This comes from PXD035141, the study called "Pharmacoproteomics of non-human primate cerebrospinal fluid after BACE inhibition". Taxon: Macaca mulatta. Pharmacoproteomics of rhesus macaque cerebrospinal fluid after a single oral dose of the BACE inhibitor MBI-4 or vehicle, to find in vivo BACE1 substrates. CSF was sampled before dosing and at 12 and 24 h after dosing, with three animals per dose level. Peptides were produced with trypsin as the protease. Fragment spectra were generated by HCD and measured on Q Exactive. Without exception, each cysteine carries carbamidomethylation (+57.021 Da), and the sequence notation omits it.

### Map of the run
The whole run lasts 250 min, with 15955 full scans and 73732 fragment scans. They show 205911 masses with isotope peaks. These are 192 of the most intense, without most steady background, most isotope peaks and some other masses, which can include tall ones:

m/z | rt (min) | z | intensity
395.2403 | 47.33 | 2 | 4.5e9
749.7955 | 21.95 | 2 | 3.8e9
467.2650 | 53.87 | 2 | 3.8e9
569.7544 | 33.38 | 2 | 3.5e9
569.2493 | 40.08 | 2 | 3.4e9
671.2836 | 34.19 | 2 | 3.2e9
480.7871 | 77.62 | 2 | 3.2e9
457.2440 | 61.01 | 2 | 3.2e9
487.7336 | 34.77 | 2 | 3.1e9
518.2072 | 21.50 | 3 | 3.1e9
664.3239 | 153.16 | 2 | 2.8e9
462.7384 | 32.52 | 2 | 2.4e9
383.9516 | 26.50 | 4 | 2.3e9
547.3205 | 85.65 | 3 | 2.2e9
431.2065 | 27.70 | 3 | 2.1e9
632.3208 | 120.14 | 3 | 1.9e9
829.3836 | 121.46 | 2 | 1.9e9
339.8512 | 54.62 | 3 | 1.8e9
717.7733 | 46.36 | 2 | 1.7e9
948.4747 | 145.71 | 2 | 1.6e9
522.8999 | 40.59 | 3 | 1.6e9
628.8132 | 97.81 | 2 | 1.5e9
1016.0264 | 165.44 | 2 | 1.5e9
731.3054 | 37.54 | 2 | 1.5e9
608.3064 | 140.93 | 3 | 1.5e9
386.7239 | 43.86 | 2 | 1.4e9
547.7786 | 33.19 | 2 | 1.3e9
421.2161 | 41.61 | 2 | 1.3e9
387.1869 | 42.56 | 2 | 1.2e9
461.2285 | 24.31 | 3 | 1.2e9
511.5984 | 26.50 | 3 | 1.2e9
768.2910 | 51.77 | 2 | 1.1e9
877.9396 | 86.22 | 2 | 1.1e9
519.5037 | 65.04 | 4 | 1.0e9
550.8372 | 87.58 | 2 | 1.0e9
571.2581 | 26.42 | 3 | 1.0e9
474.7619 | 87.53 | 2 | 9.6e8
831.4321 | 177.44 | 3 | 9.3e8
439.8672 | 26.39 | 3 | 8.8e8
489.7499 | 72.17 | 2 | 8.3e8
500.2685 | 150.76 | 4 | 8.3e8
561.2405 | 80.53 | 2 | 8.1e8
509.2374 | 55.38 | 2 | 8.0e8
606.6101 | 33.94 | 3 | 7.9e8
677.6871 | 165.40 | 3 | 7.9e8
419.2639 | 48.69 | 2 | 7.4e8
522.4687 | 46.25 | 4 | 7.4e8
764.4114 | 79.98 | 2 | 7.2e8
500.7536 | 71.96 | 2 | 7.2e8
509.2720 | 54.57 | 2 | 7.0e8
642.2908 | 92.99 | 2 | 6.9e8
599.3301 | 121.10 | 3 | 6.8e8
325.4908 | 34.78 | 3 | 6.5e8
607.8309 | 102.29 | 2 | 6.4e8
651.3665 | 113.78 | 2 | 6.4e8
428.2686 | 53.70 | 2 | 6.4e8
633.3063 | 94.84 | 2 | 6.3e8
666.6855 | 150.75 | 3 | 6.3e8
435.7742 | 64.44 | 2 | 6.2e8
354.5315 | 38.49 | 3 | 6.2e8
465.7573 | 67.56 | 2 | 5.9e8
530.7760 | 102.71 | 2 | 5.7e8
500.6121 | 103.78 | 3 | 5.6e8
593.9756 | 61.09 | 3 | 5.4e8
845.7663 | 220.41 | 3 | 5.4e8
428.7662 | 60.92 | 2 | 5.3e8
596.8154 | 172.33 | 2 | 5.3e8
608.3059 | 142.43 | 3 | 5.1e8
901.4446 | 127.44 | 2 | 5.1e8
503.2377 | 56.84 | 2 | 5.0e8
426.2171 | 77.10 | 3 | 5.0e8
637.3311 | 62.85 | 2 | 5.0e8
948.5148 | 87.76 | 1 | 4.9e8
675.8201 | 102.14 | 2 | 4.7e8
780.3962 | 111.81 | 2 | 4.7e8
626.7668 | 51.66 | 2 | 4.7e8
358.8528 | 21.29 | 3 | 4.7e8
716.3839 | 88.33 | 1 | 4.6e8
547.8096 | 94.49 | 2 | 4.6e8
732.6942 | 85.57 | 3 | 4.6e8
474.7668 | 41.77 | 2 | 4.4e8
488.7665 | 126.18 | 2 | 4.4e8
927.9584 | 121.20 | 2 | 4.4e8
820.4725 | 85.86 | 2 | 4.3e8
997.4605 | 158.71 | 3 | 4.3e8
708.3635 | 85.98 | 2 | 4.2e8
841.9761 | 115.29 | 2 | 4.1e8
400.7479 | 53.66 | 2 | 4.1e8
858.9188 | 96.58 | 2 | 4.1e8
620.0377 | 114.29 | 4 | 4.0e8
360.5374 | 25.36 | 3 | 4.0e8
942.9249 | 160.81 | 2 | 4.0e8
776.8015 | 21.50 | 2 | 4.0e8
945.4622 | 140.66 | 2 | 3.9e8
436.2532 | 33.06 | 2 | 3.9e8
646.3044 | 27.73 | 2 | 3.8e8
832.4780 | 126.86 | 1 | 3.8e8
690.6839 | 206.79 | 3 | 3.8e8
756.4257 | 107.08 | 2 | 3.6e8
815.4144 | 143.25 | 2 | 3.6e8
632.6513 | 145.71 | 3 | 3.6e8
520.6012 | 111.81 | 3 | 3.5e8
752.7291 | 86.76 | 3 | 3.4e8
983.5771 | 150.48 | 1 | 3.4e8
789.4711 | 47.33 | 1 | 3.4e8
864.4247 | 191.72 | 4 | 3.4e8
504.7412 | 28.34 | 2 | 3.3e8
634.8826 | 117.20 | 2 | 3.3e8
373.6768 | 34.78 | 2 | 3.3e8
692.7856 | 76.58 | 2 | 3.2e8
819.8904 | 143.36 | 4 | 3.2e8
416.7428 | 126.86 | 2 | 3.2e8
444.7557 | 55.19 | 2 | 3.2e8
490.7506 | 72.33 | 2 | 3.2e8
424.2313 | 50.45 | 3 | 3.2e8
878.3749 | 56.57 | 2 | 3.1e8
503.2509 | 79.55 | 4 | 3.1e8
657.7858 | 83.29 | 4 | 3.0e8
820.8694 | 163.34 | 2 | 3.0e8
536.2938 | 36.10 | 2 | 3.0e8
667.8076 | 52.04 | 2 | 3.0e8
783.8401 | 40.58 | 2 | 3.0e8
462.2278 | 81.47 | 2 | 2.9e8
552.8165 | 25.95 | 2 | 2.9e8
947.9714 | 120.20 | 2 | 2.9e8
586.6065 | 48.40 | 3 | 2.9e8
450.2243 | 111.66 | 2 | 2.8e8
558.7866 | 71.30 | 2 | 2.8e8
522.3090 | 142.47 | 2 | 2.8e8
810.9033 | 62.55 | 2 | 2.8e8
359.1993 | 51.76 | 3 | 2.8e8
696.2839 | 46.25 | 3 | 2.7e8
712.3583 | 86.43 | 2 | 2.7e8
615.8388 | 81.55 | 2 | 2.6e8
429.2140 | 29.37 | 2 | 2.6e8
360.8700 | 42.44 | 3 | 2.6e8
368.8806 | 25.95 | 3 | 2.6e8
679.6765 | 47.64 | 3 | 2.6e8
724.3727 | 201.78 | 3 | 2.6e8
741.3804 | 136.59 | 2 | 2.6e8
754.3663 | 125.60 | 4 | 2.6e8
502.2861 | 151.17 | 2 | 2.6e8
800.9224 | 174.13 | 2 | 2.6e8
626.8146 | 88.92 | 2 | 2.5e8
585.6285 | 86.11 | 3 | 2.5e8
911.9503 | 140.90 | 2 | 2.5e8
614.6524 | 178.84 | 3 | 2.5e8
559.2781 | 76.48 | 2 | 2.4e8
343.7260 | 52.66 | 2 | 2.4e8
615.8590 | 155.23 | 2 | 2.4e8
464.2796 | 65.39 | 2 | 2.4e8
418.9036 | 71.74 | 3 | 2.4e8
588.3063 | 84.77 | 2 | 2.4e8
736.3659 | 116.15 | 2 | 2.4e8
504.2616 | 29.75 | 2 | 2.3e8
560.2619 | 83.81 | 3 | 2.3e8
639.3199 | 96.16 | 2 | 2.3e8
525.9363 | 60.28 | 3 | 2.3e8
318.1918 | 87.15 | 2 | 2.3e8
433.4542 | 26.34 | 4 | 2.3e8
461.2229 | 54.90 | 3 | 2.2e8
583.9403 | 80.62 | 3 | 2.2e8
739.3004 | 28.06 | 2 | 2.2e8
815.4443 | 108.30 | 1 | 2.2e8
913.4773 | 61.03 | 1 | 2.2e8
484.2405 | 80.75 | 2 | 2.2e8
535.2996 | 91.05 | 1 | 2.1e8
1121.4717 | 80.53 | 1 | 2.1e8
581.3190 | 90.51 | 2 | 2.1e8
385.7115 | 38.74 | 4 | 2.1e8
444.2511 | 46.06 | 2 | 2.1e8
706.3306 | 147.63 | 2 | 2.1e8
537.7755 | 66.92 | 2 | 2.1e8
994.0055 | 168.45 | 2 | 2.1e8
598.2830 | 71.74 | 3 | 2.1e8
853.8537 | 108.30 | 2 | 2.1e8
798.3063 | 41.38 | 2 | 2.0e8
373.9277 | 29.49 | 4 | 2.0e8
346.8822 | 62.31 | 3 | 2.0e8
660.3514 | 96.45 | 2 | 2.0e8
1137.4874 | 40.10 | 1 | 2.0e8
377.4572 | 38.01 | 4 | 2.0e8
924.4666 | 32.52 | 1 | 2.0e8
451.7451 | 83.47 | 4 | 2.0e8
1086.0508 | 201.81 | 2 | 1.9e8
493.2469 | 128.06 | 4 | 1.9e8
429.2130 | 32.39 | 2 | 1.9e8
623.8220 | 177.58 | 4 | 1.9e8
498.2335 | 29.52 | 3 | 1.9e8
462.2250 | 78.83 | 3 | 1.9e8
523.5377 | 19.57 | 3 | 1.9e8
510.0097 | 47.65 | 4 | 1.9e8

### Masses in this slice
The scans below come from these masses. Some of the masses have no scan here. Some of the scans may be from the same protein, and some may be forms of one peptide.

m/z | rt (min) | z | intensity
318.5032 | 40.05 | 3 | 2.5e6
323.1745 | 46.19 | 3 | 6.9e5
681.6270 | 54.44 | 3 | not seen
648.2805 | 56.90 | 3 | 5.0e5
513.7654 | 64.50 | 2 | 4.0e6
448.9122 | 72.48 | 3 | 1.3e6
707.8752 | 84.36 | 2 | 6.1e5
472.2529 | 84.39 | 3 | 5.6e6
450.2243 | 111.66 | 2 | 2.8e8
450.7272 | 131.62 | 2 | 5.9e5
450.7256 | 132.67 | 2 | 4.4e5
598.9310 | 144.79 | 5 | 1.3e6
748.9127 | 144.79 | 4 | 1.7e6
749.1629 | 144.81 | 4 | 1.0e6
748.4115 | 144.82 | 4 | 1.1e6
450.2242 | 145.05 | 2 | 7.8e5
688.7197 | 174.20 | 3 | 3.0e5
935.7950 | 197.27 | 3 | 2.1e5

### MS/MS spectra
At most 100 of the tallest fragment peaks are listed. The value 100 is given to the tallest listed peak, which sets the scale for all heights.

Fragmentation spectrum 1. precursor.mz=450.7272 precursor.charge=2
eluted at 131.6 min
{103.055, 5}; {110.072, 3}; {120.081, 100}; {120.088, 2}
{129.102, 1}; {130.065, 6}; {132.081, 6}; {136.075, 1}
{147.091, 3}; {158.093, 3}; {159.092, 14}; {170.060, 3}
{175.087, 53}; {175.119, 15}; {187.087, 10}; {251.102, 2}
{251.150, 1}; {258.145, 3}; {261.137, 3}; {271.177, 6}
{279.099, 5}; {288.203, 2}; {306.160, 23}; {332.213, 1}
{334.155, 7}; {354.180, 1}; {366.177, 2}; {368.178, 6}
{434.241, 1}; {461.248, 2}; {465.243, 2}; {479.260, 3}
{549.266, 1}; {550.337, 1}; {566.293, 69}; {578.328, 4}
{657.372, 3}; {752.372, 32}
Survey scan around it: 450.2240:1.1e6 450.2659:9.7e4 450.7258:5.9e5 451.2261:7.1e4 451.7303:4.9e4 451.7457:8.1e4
Best candidate: FWSNFAK via the M+1 peak - 90%
From: C2H2-type domain-containing protein (A0A5F8AHK3)
Fragment ions: 479.26 -> y4 | 566.29 -> y5 | 752.37 -> y6 | 334.16 -> b2 | 129.10 -> y1-H2O | 461.25 -> y4-H2O | 549.27 -> y5-NH3 | 368.18 -> y6-NH3++ | 306.16 -> a2 | 120.08 -> Imm-F | 159.09 -> Imm-W

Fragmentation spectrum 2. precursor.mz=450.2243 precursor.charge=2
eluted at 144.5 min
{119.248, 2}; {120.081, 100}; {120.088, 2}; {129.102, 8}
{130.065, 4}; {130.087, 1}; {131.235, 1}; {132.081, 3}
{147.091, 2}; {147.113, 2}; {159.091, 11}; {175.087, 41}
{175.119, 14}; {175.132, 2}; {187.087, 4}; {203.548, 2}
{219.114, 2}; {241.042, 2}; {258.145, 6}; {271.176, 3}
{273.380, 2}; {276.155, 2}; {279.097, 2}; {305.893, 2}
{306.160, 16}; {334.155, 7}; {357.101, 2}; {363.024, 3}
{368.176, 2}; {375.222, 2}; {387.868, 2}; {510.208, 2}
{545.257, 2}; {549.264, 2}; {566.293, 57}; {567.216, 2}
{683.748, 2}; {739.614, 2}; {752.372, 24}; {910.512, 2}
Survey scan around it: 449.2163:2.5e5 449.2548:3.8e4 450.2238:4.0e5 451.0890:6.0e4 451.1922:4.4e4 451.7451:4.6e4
Best candidate: FWSNFAK - 25%
From: C2H2-type domain-containing protein (A0A5F8AHK3), if the peptide is right
Fragment ions: 147.11 -> y1 | 566.29 -> y5 | 752.37 -> y6 | 334.16 -> b2 | 129.10 -> y1-H2O | 130.09 -> y1-NH3 | 549.26 -> y5-NH3 | 368.18 -> y6-NH3++ | 306.16 -> a2 | 219.11 -> internal FA | 120.08 -> Imm-F | 159.09 -> Imm-W

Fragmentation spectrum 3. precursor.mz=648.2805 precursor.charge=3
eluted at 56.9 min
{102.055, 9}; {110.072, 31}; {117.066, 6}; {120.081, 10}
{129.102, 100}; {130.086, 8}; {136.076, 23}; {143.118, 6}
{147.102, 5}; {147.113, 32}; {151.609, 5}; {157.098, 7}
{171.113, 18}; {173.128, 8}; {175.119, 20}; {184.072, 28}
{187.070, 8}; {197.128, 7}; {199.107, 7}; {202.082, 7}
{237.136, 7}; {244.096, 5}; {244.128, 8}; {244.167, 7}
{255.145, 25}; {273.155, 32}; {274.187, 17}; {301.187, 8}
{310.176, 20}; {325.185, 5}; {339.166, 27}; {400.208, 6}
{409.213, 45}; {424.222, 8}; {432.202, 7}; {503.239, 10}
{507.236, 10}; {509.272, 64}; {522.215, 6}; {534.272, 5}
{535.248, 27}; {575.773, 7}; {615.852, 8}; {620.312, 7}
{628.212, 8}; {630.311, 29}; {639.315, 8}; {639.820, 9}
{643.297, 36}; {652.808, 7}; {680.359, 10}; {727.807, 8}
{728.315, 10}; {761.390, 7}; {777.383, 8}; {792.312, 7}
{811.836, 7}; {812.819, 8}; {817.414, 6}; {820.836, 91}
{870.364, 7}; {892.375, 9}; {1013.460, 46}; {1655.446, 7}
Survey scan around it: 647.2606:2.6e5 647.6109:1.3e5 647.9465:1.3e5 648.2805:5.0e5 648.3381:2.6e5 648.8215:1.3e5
Best candidate: GSGVGECGSHPCLPNPCR via the M+2 peak - 90%
From: Agrin (AGRN, A0A1D5QLN8)
Fragment ions: 175.12 -> y1 | 432.20 -> y3 | 643.30 -> y5 | 1013.46 -> y8 | 507.24 -> y8++ | 727.81 -> y12++ | 820.84 -> y14++ | 870.36 -> y15++ | 202.08 -> b3 | 811.84 -> y14-H2O++ | 184.07 -> b3-H2O | 117.07 -> a2 | 244.13 -> internal SGV | 325.19 -> internal LPN | 102.06 -> Imm-E | 110.07 -> Imm-H | 728.32 -> y12++ iso1

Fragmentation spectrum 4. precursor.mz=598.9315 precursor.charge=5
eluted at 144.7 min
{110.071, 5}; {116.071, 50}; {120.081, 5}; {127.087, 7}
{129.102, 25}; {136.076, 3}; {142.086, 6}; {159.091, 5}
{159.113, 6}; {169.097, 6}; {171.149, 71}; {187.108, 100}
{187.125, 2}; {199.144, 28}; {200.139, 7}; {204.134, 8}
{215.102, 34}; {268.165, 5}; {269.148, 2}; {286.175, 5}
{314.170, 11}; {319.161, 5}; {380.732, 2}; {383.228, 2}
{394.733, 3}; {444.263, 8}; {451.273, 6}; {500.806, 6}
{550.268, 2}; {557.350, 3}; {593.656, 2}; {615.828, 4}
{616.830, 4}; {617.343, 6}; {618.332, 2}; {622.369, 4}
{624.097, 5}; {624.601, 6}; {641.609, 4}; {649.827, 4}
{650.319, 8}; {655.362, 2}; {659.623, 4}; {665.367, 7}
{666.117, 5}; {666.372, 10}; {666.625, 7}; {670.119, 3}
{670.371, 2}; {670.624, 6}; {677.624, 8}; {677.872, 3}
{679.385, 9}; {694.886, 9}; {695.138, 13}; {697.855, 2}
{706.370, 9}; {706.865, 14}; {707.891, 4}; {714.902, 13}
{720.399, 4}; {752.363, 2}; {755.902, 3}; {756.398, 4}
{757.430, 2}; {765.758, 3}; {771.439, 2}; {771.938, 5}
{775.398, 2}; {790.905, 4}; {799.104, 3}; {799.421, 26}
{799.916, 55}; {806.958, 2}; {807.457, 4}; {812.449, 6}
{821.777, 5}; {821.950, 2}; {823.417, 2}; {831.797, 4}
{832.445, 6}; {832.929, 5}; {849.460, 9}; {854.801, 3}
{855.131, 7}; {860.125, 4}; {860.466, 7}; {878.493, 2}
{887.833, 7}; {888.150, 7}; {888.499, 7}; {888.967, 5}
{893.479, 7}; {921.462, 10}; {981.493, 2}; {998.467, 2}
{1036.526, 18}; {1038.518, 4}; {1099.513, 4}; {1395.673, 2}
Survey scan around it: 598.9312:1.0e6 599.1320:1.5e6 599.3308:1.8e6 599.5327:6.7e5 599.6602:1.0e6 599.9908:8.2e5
Best candidate: DVVVGQRPLHLLEDAIAKPELRPCPAP - 90%
From: Agrin (AGRN, A0A1D5QLN8)
Fragment ions: 116.07 -> y1 | 187.11 -> y2 | 1036.53 -> y9 | 618.33 -> y11++ | 888.97 -> y16++ | 860.13 -> y23+++ | 215.10 -> b2 | 314.17 -> b3 | 821.95 -> b15++ | 878.49 -> b16++ | 169.10 -> y2-H2O | 921.46 -> y8-H2O | 823.42 -> y15-H2O++ | 720.40 -> b13-NH3++ | 286.18 -> a3 | 110.07 -> Imm-H | 860.47 -> y23+++ iso1

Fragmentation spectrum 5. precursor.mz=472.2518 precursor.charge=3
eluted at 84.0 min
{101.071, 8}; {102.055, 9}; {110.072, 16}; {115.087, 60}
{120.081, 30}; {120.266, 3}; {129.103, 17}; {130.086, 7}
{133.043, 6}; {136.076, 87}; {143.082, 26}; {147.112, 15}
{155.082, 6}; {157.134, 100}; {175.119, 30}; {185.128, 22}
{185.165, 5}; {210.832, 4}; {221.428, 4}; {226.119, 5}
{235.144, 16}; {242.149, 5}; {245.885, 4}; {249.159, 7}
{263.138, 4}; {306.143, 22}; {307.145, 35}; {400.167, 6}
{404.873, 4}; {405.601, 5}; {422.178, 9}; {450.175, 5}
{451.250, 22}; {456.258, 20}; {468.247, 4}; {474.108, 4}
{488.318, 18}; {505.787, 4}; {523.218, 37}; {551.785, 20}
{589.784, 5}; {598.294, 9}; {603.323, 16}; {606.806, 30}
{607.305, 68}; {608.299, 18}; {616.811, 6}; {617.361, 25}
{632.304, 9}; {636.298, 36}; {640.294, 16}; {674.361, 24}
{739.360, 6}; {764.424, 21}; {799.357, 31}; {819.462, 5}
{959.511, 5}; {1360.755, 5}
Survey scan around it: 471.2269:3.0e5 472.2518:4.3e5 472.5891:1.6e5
Best candidate: ALQSNHFELSLR - 90%
From: Agrin (AGRN, A0A1D5QLN8)
Fragment ions: 175.12 -> y1 | 488.32 -> y4 | 617.36 -> y5 | 764.42 -> y6 | 451.25 -> y7++ | 551.79 -> y9++ | 185.13 -> b2 | 606.81 -> y10-H2O++ | 607.31 -> y10-NH3++ | 157.13 -> a2 | 101.07 -> Imm-Q | 102.06 -> Imm-E | 110.07 -> Imm-H | 120.08 -> Imm-F

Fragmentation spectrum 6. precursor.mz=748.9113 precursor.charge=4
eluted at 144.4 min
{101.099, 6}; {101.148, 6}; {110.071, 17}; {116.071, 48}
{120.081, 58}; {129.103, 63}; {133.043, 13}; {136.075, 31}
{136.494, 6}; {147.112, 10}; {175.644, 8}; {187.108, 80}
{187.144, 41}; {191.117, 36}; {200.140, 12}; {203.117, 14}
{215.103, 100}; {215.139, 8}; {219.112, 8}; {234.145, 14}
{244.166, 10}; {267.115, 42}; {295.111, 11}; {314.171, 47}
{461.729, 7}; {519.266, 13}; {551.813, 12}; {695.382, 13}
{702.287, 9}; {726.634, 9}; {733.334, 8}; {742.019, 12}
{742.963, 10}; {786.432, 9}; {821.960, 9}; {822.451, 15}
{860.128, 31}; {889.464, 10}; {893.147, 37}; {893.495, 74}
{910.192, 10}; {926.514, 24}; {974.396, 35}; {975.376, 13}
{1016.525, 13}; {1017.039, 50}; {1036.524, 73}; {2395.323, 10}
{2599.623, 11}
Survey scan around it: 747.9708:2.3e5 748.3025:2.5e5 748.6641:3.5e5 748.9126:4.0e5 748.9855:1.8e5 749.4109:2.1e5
Best candidate: DVVVGQRPLHLLEDAIAKPELRPCPAP via the M+2 peak - 75% or DVVVGQ(deam)RPLHLLEDAIAKPELRPCPAP via the M+1 peak - 10%
Deamidation and a 13C precursor both add about 1 Da.
From: Agrin (AGRN, A0A1D5QLN8)
Fragment ions for the first candidate: 116.07 -> y1 | 187.11 -> y2 | 1036.52 -> y9 | 860.13 -> y23+++ | 215.10 -> b2 | 314.17 -> b3 | 786.43 -> b14++ | 461.73 -> y8-NH3++ | 110.07 -> Imm-H | 133.04 -> Imm-C(cam)

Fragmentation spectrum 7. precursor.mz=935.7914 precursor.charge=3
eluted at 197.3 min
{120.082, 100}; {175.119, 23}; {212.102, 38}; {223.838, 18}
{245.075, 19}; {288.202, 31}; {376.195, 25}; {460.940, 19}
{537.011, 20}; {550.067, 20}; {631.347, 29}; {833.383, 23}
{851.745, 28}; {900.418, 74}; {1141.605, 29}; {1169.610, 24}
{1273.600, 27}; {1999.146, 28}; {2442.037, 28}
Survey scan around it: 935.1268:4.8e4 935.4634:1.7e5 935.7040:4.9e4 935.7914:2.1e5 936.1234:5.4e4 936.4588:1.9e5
Best candidate: ELGCGGALAAPGGAFFGEGSGPIVLDDLR via the M+2 peak - 60%
From: Soluble scavenger receptor cysteine-rich domain-containing protein SSC5D (SSC5D, A0A1D5RG52), if the peptide is right
Fragment ions: 175.12 -> y1 | 288.20 -> y2 | 631.35 -> y5 | 1141.61 -> y11 | 900.42 -> b10 | 212.10 -> internal PGG | 120.08 -> Imm-F

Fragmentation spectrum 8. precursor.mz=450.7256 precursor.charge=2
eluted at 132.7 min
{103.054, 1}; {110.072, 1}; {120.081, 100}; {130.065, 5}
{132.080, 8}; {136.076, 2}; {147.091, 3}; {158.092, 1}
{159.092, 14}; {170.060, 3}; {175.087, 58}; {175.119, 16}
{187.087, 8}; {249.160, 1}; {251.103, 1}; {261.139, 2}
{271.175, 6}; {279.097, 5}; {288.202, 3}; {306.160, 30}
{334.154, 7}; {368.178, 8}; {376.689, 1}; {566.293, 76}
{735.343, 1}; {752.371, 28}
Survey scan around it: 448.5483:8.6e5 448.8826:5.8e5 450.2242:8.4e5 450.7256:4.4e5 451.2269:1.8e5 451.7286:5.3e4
Best candidate: not identified

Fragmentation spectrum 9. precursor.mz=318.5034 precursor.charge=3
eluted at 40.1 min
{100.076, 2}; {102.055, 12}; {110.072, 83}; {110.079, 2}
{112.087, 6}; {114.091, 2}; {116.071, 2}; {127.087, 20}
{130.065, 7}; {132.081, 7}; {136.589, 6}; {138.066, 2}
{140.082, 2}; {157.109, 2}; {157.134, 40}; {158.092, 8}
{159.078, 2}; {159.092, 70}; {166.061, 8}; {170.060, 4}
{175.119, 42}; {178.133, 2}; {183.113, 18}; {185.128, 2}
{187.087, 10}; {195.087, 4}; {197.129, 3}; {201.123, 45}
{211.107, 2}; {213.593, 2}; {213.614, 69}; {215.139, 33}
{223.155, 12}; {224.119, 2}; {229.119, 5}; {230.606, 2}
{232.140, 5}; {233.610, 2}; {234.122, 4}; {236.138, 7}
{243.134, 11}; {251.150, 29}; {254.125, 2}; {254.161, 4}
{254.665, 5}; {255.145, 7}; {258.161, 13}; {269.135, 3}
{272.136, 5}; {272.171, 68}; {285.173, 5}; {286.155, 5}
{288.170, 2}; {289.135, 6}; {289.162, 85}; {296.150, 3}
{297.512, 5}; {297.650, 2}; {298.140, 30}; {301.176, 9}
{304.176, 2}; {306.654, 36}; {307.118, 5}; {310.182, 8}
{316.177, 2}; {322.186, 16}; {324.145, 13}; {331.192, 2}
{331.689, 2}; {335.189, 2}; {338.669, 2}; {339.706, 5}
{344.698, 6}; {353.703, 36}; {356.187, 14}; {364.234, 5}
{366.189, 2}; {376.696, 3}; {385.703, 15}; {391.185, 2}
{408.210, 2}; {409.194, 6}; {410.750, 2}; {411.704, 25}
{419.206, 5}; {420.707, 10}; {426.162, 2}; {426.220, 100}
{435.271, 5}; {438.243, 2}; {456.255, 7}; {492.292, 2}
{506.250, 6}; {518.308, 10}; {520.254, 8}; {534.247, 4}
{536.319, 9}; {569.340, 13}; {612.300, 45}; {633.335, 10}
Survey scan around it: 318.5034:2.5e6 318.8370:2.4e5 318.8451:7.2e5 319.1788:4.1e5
Best candidate: LEVWHGGR - 99%
From: Soluble scavenger receptor cysteine-rich domain-containing protein SSC5D (SSC5D, A0A1D5RG52)
Fragment ions: 175.12 -> y1 | 232.14 -> y2 | 289.16 -> y3 | 426.22 -> y4 | 213.61 -> y4++ | 612.30 -> y5 | 306.65 -> y5++ | 356.19 -> y6++ | 420.71 -> y7++ | 243.13 -> b2 | 157.11 -> y1-H2O | 158.09 -> y1-NH3 | 272.14 -> y3-NH3 | 408.21 -> y4-H2O | 409.19 -> y4-NH3 | 298.14 -> y5-NH3++ | 411.70 -> y7-H2O++ | 215.14 -> a2 | 195.09 -> internal HG | 201.12 -> internal EV-CO | 211.11 -> internal EV-H2O | 229.12 -> internal EV | 258.16 -> internal VW-CO | 286.16 -> internal VW | 296.15 -> internal WH-CO | 324.15 -> internal WH | 102.06 -> Imm-E | 110.07 -> Imm-H | 112.09 -> Imm-R-NH3 | 159.09 -> Imm-W
Looks chimeric with: AIHLTM(ox)PR (3+, m/z 318.84): 185.13 -> b2 | 272.17 -> y2 | 322.19 -> b3 | 419.21 -> y3 | 435.27 -> b4 | 520.25 -> y4 | 536.32 -> b5 | 633.34 -> y5

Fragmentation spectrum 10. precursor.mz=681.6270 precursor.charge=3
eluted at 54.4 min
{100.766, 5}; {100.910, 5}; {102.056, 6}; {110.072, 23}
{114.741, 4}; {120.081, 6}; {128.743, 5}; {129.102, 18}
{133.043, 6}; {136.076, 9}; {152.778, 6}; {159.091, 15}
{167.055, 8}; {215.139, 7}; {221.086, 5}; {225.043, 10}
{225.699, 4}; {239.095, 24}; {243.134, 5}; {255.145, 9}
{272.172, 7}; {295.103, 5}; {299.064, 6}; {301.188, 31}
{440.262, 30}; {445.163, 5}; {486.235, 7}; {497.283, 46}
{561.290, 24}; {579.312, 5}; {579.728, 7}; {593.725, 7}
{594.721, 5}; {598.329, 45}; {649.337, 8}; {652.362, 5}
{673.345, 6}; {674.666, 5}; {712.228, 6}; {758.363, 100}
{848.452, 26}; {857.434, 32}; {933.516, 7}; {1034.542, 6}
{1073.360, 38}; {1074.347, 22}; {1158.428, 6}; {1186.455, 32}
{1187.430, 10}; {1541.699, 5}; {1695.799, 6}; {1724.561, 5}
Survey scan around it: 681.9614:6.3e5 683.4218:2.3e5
Best candidate: SNCDHSEDAGLVCTGPAPR - 90%
From: Soluble scavenger receptor cysteine-rich domain-containing protein SSC5D (SSC5D, A0A1D5RG52)
Fragment ions: 272.17 -> y2 | 440.26 -> y4 | 497.28 -> y5 | 598.33 -> y6 | 758.36 -> y7 | 857.43 -> y8 | 1073.36 -> b10 | 593.73 -> b11++ | 255.15 -> y2-NH3 | 102.06 -> Imm-E | 110.07 -> Imm-H | 133.04 -> Imm-C(cam)

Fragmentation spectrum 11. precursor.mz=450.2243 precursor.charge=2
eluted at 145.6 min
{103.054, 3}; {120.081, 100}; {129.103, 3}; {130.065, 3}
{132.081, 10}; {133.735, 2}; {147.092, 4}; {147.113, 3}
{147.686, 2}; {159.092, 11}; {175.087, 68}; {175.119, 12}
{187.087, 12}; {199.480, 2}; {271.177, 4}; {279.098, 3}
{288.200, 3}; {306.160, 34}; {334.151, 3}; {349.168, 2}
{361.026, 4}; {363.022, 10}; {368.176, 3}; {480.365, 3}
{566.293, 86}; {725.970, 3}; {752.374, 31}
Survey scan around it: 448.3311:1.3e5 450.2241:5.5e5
Best candidate: none found

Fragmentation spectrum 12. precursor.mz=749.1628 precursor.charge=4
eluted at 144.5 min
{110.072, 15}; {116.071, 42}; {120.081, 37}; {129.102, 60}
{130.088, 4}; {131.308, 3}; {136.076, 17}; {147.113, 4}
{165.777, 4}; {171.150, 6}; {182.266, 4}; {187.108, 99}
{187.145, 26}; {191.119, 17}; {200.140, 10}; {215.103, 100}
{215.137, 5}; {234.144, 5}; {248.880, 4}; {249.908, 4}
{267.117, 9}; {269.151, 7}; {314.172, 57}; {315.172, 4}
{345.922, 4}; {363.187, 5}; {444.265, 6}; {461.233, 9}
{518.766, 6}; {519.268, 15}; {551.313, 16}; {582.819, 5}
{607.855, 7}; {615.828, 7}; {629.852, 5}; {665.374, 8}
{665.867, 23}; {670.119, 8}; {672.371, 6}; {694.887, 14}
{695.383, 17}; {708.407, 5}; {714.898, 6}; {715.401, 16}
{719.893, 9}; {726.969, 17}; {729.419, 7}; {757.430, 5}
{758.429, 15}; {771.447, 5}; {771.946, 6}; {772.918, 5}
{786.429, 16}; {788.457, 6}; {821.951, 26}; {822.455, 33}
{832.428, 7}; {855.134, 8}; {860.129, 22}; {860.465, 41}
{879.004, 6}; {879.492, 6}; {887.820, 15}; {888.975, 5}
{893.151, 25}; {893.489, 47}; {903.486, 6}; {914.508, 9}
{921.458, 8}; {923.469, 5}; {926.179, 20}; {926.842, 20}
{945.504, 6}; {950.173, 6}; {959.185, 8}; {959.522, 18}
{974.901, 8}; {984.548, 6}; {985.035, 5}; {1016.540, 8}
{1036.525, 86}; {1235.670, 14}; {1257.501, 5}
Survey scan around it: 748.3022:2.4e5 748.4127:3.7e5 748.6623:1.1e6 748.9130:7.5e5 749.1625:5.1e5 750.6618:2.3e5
Best candidate: DVVVGQRPLHLLEDAIAKPELRPCPAP via the M+3 peak - 99%
From: Agrin (AGRN, A0A1D5QLN8)
Fragment ions: 116.07 -> y1 | 187.11 -> y2 | 1036.53 -> y9 | 518.77 -> y9++ | 582.82 -> y10++ | 1235.67 -> y11 | 832.43 -> y15++ | 888.98 -> y16++ | 945.50 -> y17++ | 860.13 -> y23+++ | 893.15 -> y24+++ | 670.12 -> y24++++ | 926.18 -> y25+++ | 694.89 -> y25++++ | 215.10 -> b2 | 314.17 -> b3 | 551.31 -> b10++ | 607.86 -> b11++ | 786.43 -> b14++ | 821.95 -> b15++ | 959.19 -> b26+++ | 921.46 -> y8-H2O | 461.23 -> y8-H2O++ | 665.87 -> y12-H2O++ | 200.14 -> internal AK | 110.07 -> Imm-H | 519.27 -> y9++ iso1 | 822.46 -> b15++ iso1 | 860.47 -> y23+++ iso1 | 893.49 -> y24+++ iso1 | 959.52 -> b26+++ iso1

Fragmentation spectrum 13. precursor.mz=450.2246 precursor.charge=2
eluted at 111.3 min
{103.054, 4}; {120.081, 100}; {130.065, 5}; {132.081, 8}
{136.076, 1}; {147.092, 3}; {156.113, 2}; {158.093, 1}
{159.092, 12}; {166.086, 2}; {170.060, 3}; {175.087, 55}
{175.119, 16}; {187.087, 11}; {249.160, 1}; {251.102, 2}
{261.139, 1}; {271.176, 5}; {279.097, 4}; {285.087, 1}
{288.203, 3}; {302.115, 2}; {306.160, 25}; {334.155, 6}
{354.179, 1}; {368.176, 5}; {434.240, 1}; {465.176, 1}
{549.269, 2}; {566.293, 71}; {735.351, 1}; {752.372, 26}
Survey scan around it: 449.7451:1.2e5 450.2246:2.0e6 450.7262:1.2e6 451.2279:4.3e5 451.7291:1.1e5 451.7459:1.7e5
Best candidate: no peptide assigned

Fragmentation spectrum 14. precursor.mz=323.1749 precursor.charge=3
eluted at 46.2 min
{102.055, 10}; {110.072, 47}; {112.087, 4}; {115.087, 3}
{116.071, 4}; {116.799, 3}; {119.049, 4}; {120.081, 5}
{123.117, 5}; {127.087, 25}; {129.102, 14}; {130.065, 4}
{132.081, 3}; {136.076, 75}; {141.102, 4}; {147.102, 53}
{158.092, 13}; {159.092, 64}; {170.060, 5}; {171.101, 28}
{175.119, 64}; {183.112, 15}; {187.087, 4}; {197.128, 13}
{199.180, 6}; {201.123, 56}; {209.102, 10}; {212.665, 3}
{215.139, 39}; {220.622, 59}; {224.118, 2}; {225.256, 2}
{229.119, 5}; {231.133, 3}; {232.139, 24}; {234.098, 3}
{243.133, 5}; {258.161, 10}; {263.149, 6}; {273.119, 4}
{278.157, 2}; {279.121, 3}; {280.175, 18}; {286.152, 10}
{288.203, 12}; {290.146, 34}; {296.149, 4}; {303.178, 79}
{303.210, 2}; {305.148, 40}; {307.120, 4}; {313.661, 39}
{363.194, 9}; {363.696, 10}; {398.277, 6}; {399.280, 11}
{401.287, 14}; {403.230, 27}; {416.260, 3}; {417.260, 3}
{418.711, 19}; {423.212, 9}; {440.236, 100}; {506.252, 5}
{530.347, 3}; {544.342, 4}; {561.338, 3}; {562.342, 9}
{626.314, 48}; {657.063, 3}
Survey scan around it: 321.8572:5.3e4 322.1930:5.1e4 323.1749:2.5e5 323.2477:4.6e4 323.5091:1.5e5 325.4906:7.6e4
Best candidate: LEVWHAGR - 99%
From: Soluble scavenger receptor cysteine-rich domain-containing protein SSC5D (SSC5D, A0A1D5RG52)
Fragment ions: 175.12 -> y1 | 232.14 -> y2 | 303.18 -> y3 | 440.24 -> y4 | 220.62 -> y4++ | 626.31 -> y5 | 313.66 -> y5++ | 363.19 -> y6++ | 243.13 -> b2 | 158.09 -> y1-NH3 | 286.15 -> y3-NH3 | 423.21 -> y4-NH3 | 305.15 -> y5-NH3++ | 418.71 -> y7-H2O++ | 215.14 -> a2 | 201.12 -> internal EV-CO | 209.10 -> internal HA | 229.12 -> internal EV | 102.06 -> Imm-E | 110.07 -> Imm-H | 112.09 -> Imm-R-NH3 | 159.09 -> Imm-W

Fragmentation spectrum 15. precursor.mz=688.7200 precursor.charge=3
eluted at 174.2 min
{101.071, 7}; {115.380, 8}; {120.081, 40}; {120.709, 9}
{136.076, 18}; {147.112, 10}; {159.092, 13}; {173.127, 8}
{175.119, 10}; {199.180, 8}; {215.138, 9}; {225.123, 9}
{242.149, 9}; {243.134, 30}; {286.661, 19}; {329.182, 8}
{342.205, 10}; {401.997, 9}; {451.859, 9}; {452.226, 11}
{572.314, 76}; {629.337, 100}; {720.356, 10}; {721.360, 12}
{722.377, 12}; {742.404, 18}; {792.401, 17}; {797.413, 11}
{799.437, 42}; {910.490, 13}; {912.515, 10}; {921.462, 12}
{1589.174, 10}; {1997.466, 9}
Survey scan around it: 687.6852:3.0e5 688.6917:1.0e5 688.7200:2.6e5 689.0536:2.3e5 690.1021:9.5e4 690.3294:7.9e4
Best candidate: LLDVNNQLLELGIGPGAATR - 90%
From: Agrin (AGRN, A0A1D5QLN8)
Fragment ions: 175.12 -> y1 | 572.31 -> y6 | 286.66 -> y6++ | 629.34 -> y7 | 799.44 -> y9 | 912.52 -> y10 | 342.21 -> b3 | 797.41 -> b7 | 910.49 -> b8 | 199.18 -> a2 | 215.14 -> internal LE-CO | 225.12 -> internal LE-H2O | 242.15 -> internal QL | 243.13 -> internal LE | 101.07 -> Imm-Q

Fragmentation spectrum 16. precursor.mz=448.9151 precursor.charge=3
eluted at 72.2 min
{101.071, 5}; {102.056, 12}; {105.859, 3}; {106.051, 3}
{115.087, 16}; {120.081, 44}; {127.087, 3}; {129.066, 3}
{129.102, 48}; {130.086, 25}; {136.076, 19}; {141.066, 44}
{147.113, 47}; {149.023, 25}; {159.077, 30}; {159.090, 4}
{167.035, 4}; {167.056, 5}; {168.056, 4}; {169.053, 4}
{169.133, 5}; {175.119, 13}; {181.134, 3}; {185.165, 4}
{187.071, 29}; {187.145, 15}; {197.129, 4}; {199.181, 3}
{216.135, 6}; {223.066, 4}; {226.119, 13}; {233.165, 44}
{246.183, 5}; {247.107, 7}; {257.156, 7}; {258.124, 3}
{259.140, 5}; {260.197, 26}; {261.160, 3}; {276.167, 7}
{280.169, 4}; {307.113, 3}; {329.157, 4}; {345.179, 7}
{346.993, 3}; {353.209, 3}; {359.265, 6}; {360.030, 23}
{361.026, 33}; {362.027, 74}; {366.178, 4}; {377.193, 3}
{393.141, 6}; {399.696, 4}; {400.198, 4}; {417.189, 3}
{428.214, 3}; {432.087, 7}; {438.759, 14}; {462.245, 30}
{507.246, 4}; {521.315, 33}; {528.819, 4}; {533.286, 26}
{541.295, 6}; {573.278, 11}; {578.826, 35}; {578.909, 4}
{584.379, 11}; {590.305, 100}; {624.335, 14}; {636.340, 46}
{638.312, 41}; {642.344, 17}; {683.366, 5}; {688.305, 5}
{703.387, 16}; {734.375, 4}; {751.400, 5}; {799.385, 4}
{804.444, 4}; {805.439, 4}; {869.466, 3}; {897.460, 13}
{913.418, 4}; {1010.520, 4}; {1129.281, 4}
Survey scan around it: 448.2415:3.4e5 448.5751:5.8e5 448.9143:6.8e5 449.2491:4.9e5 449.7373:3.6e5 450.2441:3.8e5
Best candidate: SKEPVTLGAWTR - 99%
From: Agrin (AGRN, A0A1D5QLN8)
Fragment ions: 175.12 -> y1 | 276.17 -> y2 | 462.25 -> y3 | 533.29 -> y4 | 590.31 -> y5 | 703.39 -> y6 | 804.44 -> y7 | 216.14 -> b2 | 345.18 -> b3 | 541.30 -> b5 | 642.34 -> b6 | 259.14 -> y2-NH3 | 573.28 -> y5-NH3 | 624.34 -> b6-H2O | 102.06 -> Imm-E | 159.09 -> Imm-W

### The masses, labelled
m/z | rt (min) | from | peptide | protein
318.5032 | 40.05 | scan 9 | LEVWHGGR | SSC5D
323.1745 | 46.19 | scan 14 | LEVWHAGR | SSC5D
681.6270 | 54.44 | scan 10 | SNCDHSEDAGLVCTGPAPR | SSC5D
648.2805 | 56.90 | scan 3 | GSGVGECGSHPCLPNPCR via the M+2 peak | AGRN
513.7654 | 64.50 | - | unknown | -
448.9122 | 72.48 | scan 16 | SKEPVTLGAWTR | AGRN
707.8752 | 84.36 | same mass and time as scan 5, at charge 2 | ALQSNHFELSLR | AGRN
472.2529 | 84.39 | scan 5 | ALQSNHFELSLR | AGRN
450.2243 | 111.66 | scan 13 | unknown | -
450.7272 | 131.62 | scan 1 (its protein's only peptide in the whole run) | FWSNFAK via the M+1 peak | C2H2-type domain-containing protein (A0A5F8AHK3) (rests on one peptide)
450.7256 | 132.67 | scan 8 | unknown | -
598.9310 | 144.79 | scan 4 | DVVVGQRPLHLLEDAIAKPELRPCPAP | AGRN
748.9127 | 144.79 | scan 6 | DVVVGQRPLHLLEDAIAKPELRPCPAP via the M+2 peak (uncertain) | AGRN
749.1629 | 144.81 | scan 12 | DVVVGQRPLHLLEDAIAKPELRPCPAP via the M+3 peak | AGRN
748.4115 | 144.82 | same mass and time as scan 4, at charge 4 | DVVVGQRPLHLLEDAIAKPELRPCPAP | AGRN
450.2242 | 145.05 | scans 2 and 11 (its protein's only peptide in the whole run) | FWSNFAK (only a guess) | C2H2-type domain-containing protein (A0A5F8AHK3), if the peptide is right (rests on one peptide)
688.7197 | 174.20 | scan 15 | LLDVNNQLLELGIGPGAATR | AGRN
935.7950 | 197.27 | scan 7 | ELGCGGALAAPGGAFFGEGSGPIVLDDLR via the M+2 peak (uncertain) | SSC5D, if the peptide is right

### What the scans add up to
- Scans 3, 4, 5, 6, 12, 15 and 16: 5 peptides of Agrin (AGRN, A0A1D5QLN8). These scans cover residues 1521-1558, 1714-1725, 1909-1920 and 2041-2067 of its 2067 residues.
- Scans 9, 10 and 14: 3 peptides of Soluble scavenger receptor cysteine-rich domain-containing protein SSC5D (SSC5D, A0A1D5RG52). These scans cover residues 33-40, 285-303 and 785-792 of its 1554 residues. Scan 7 may belong here too.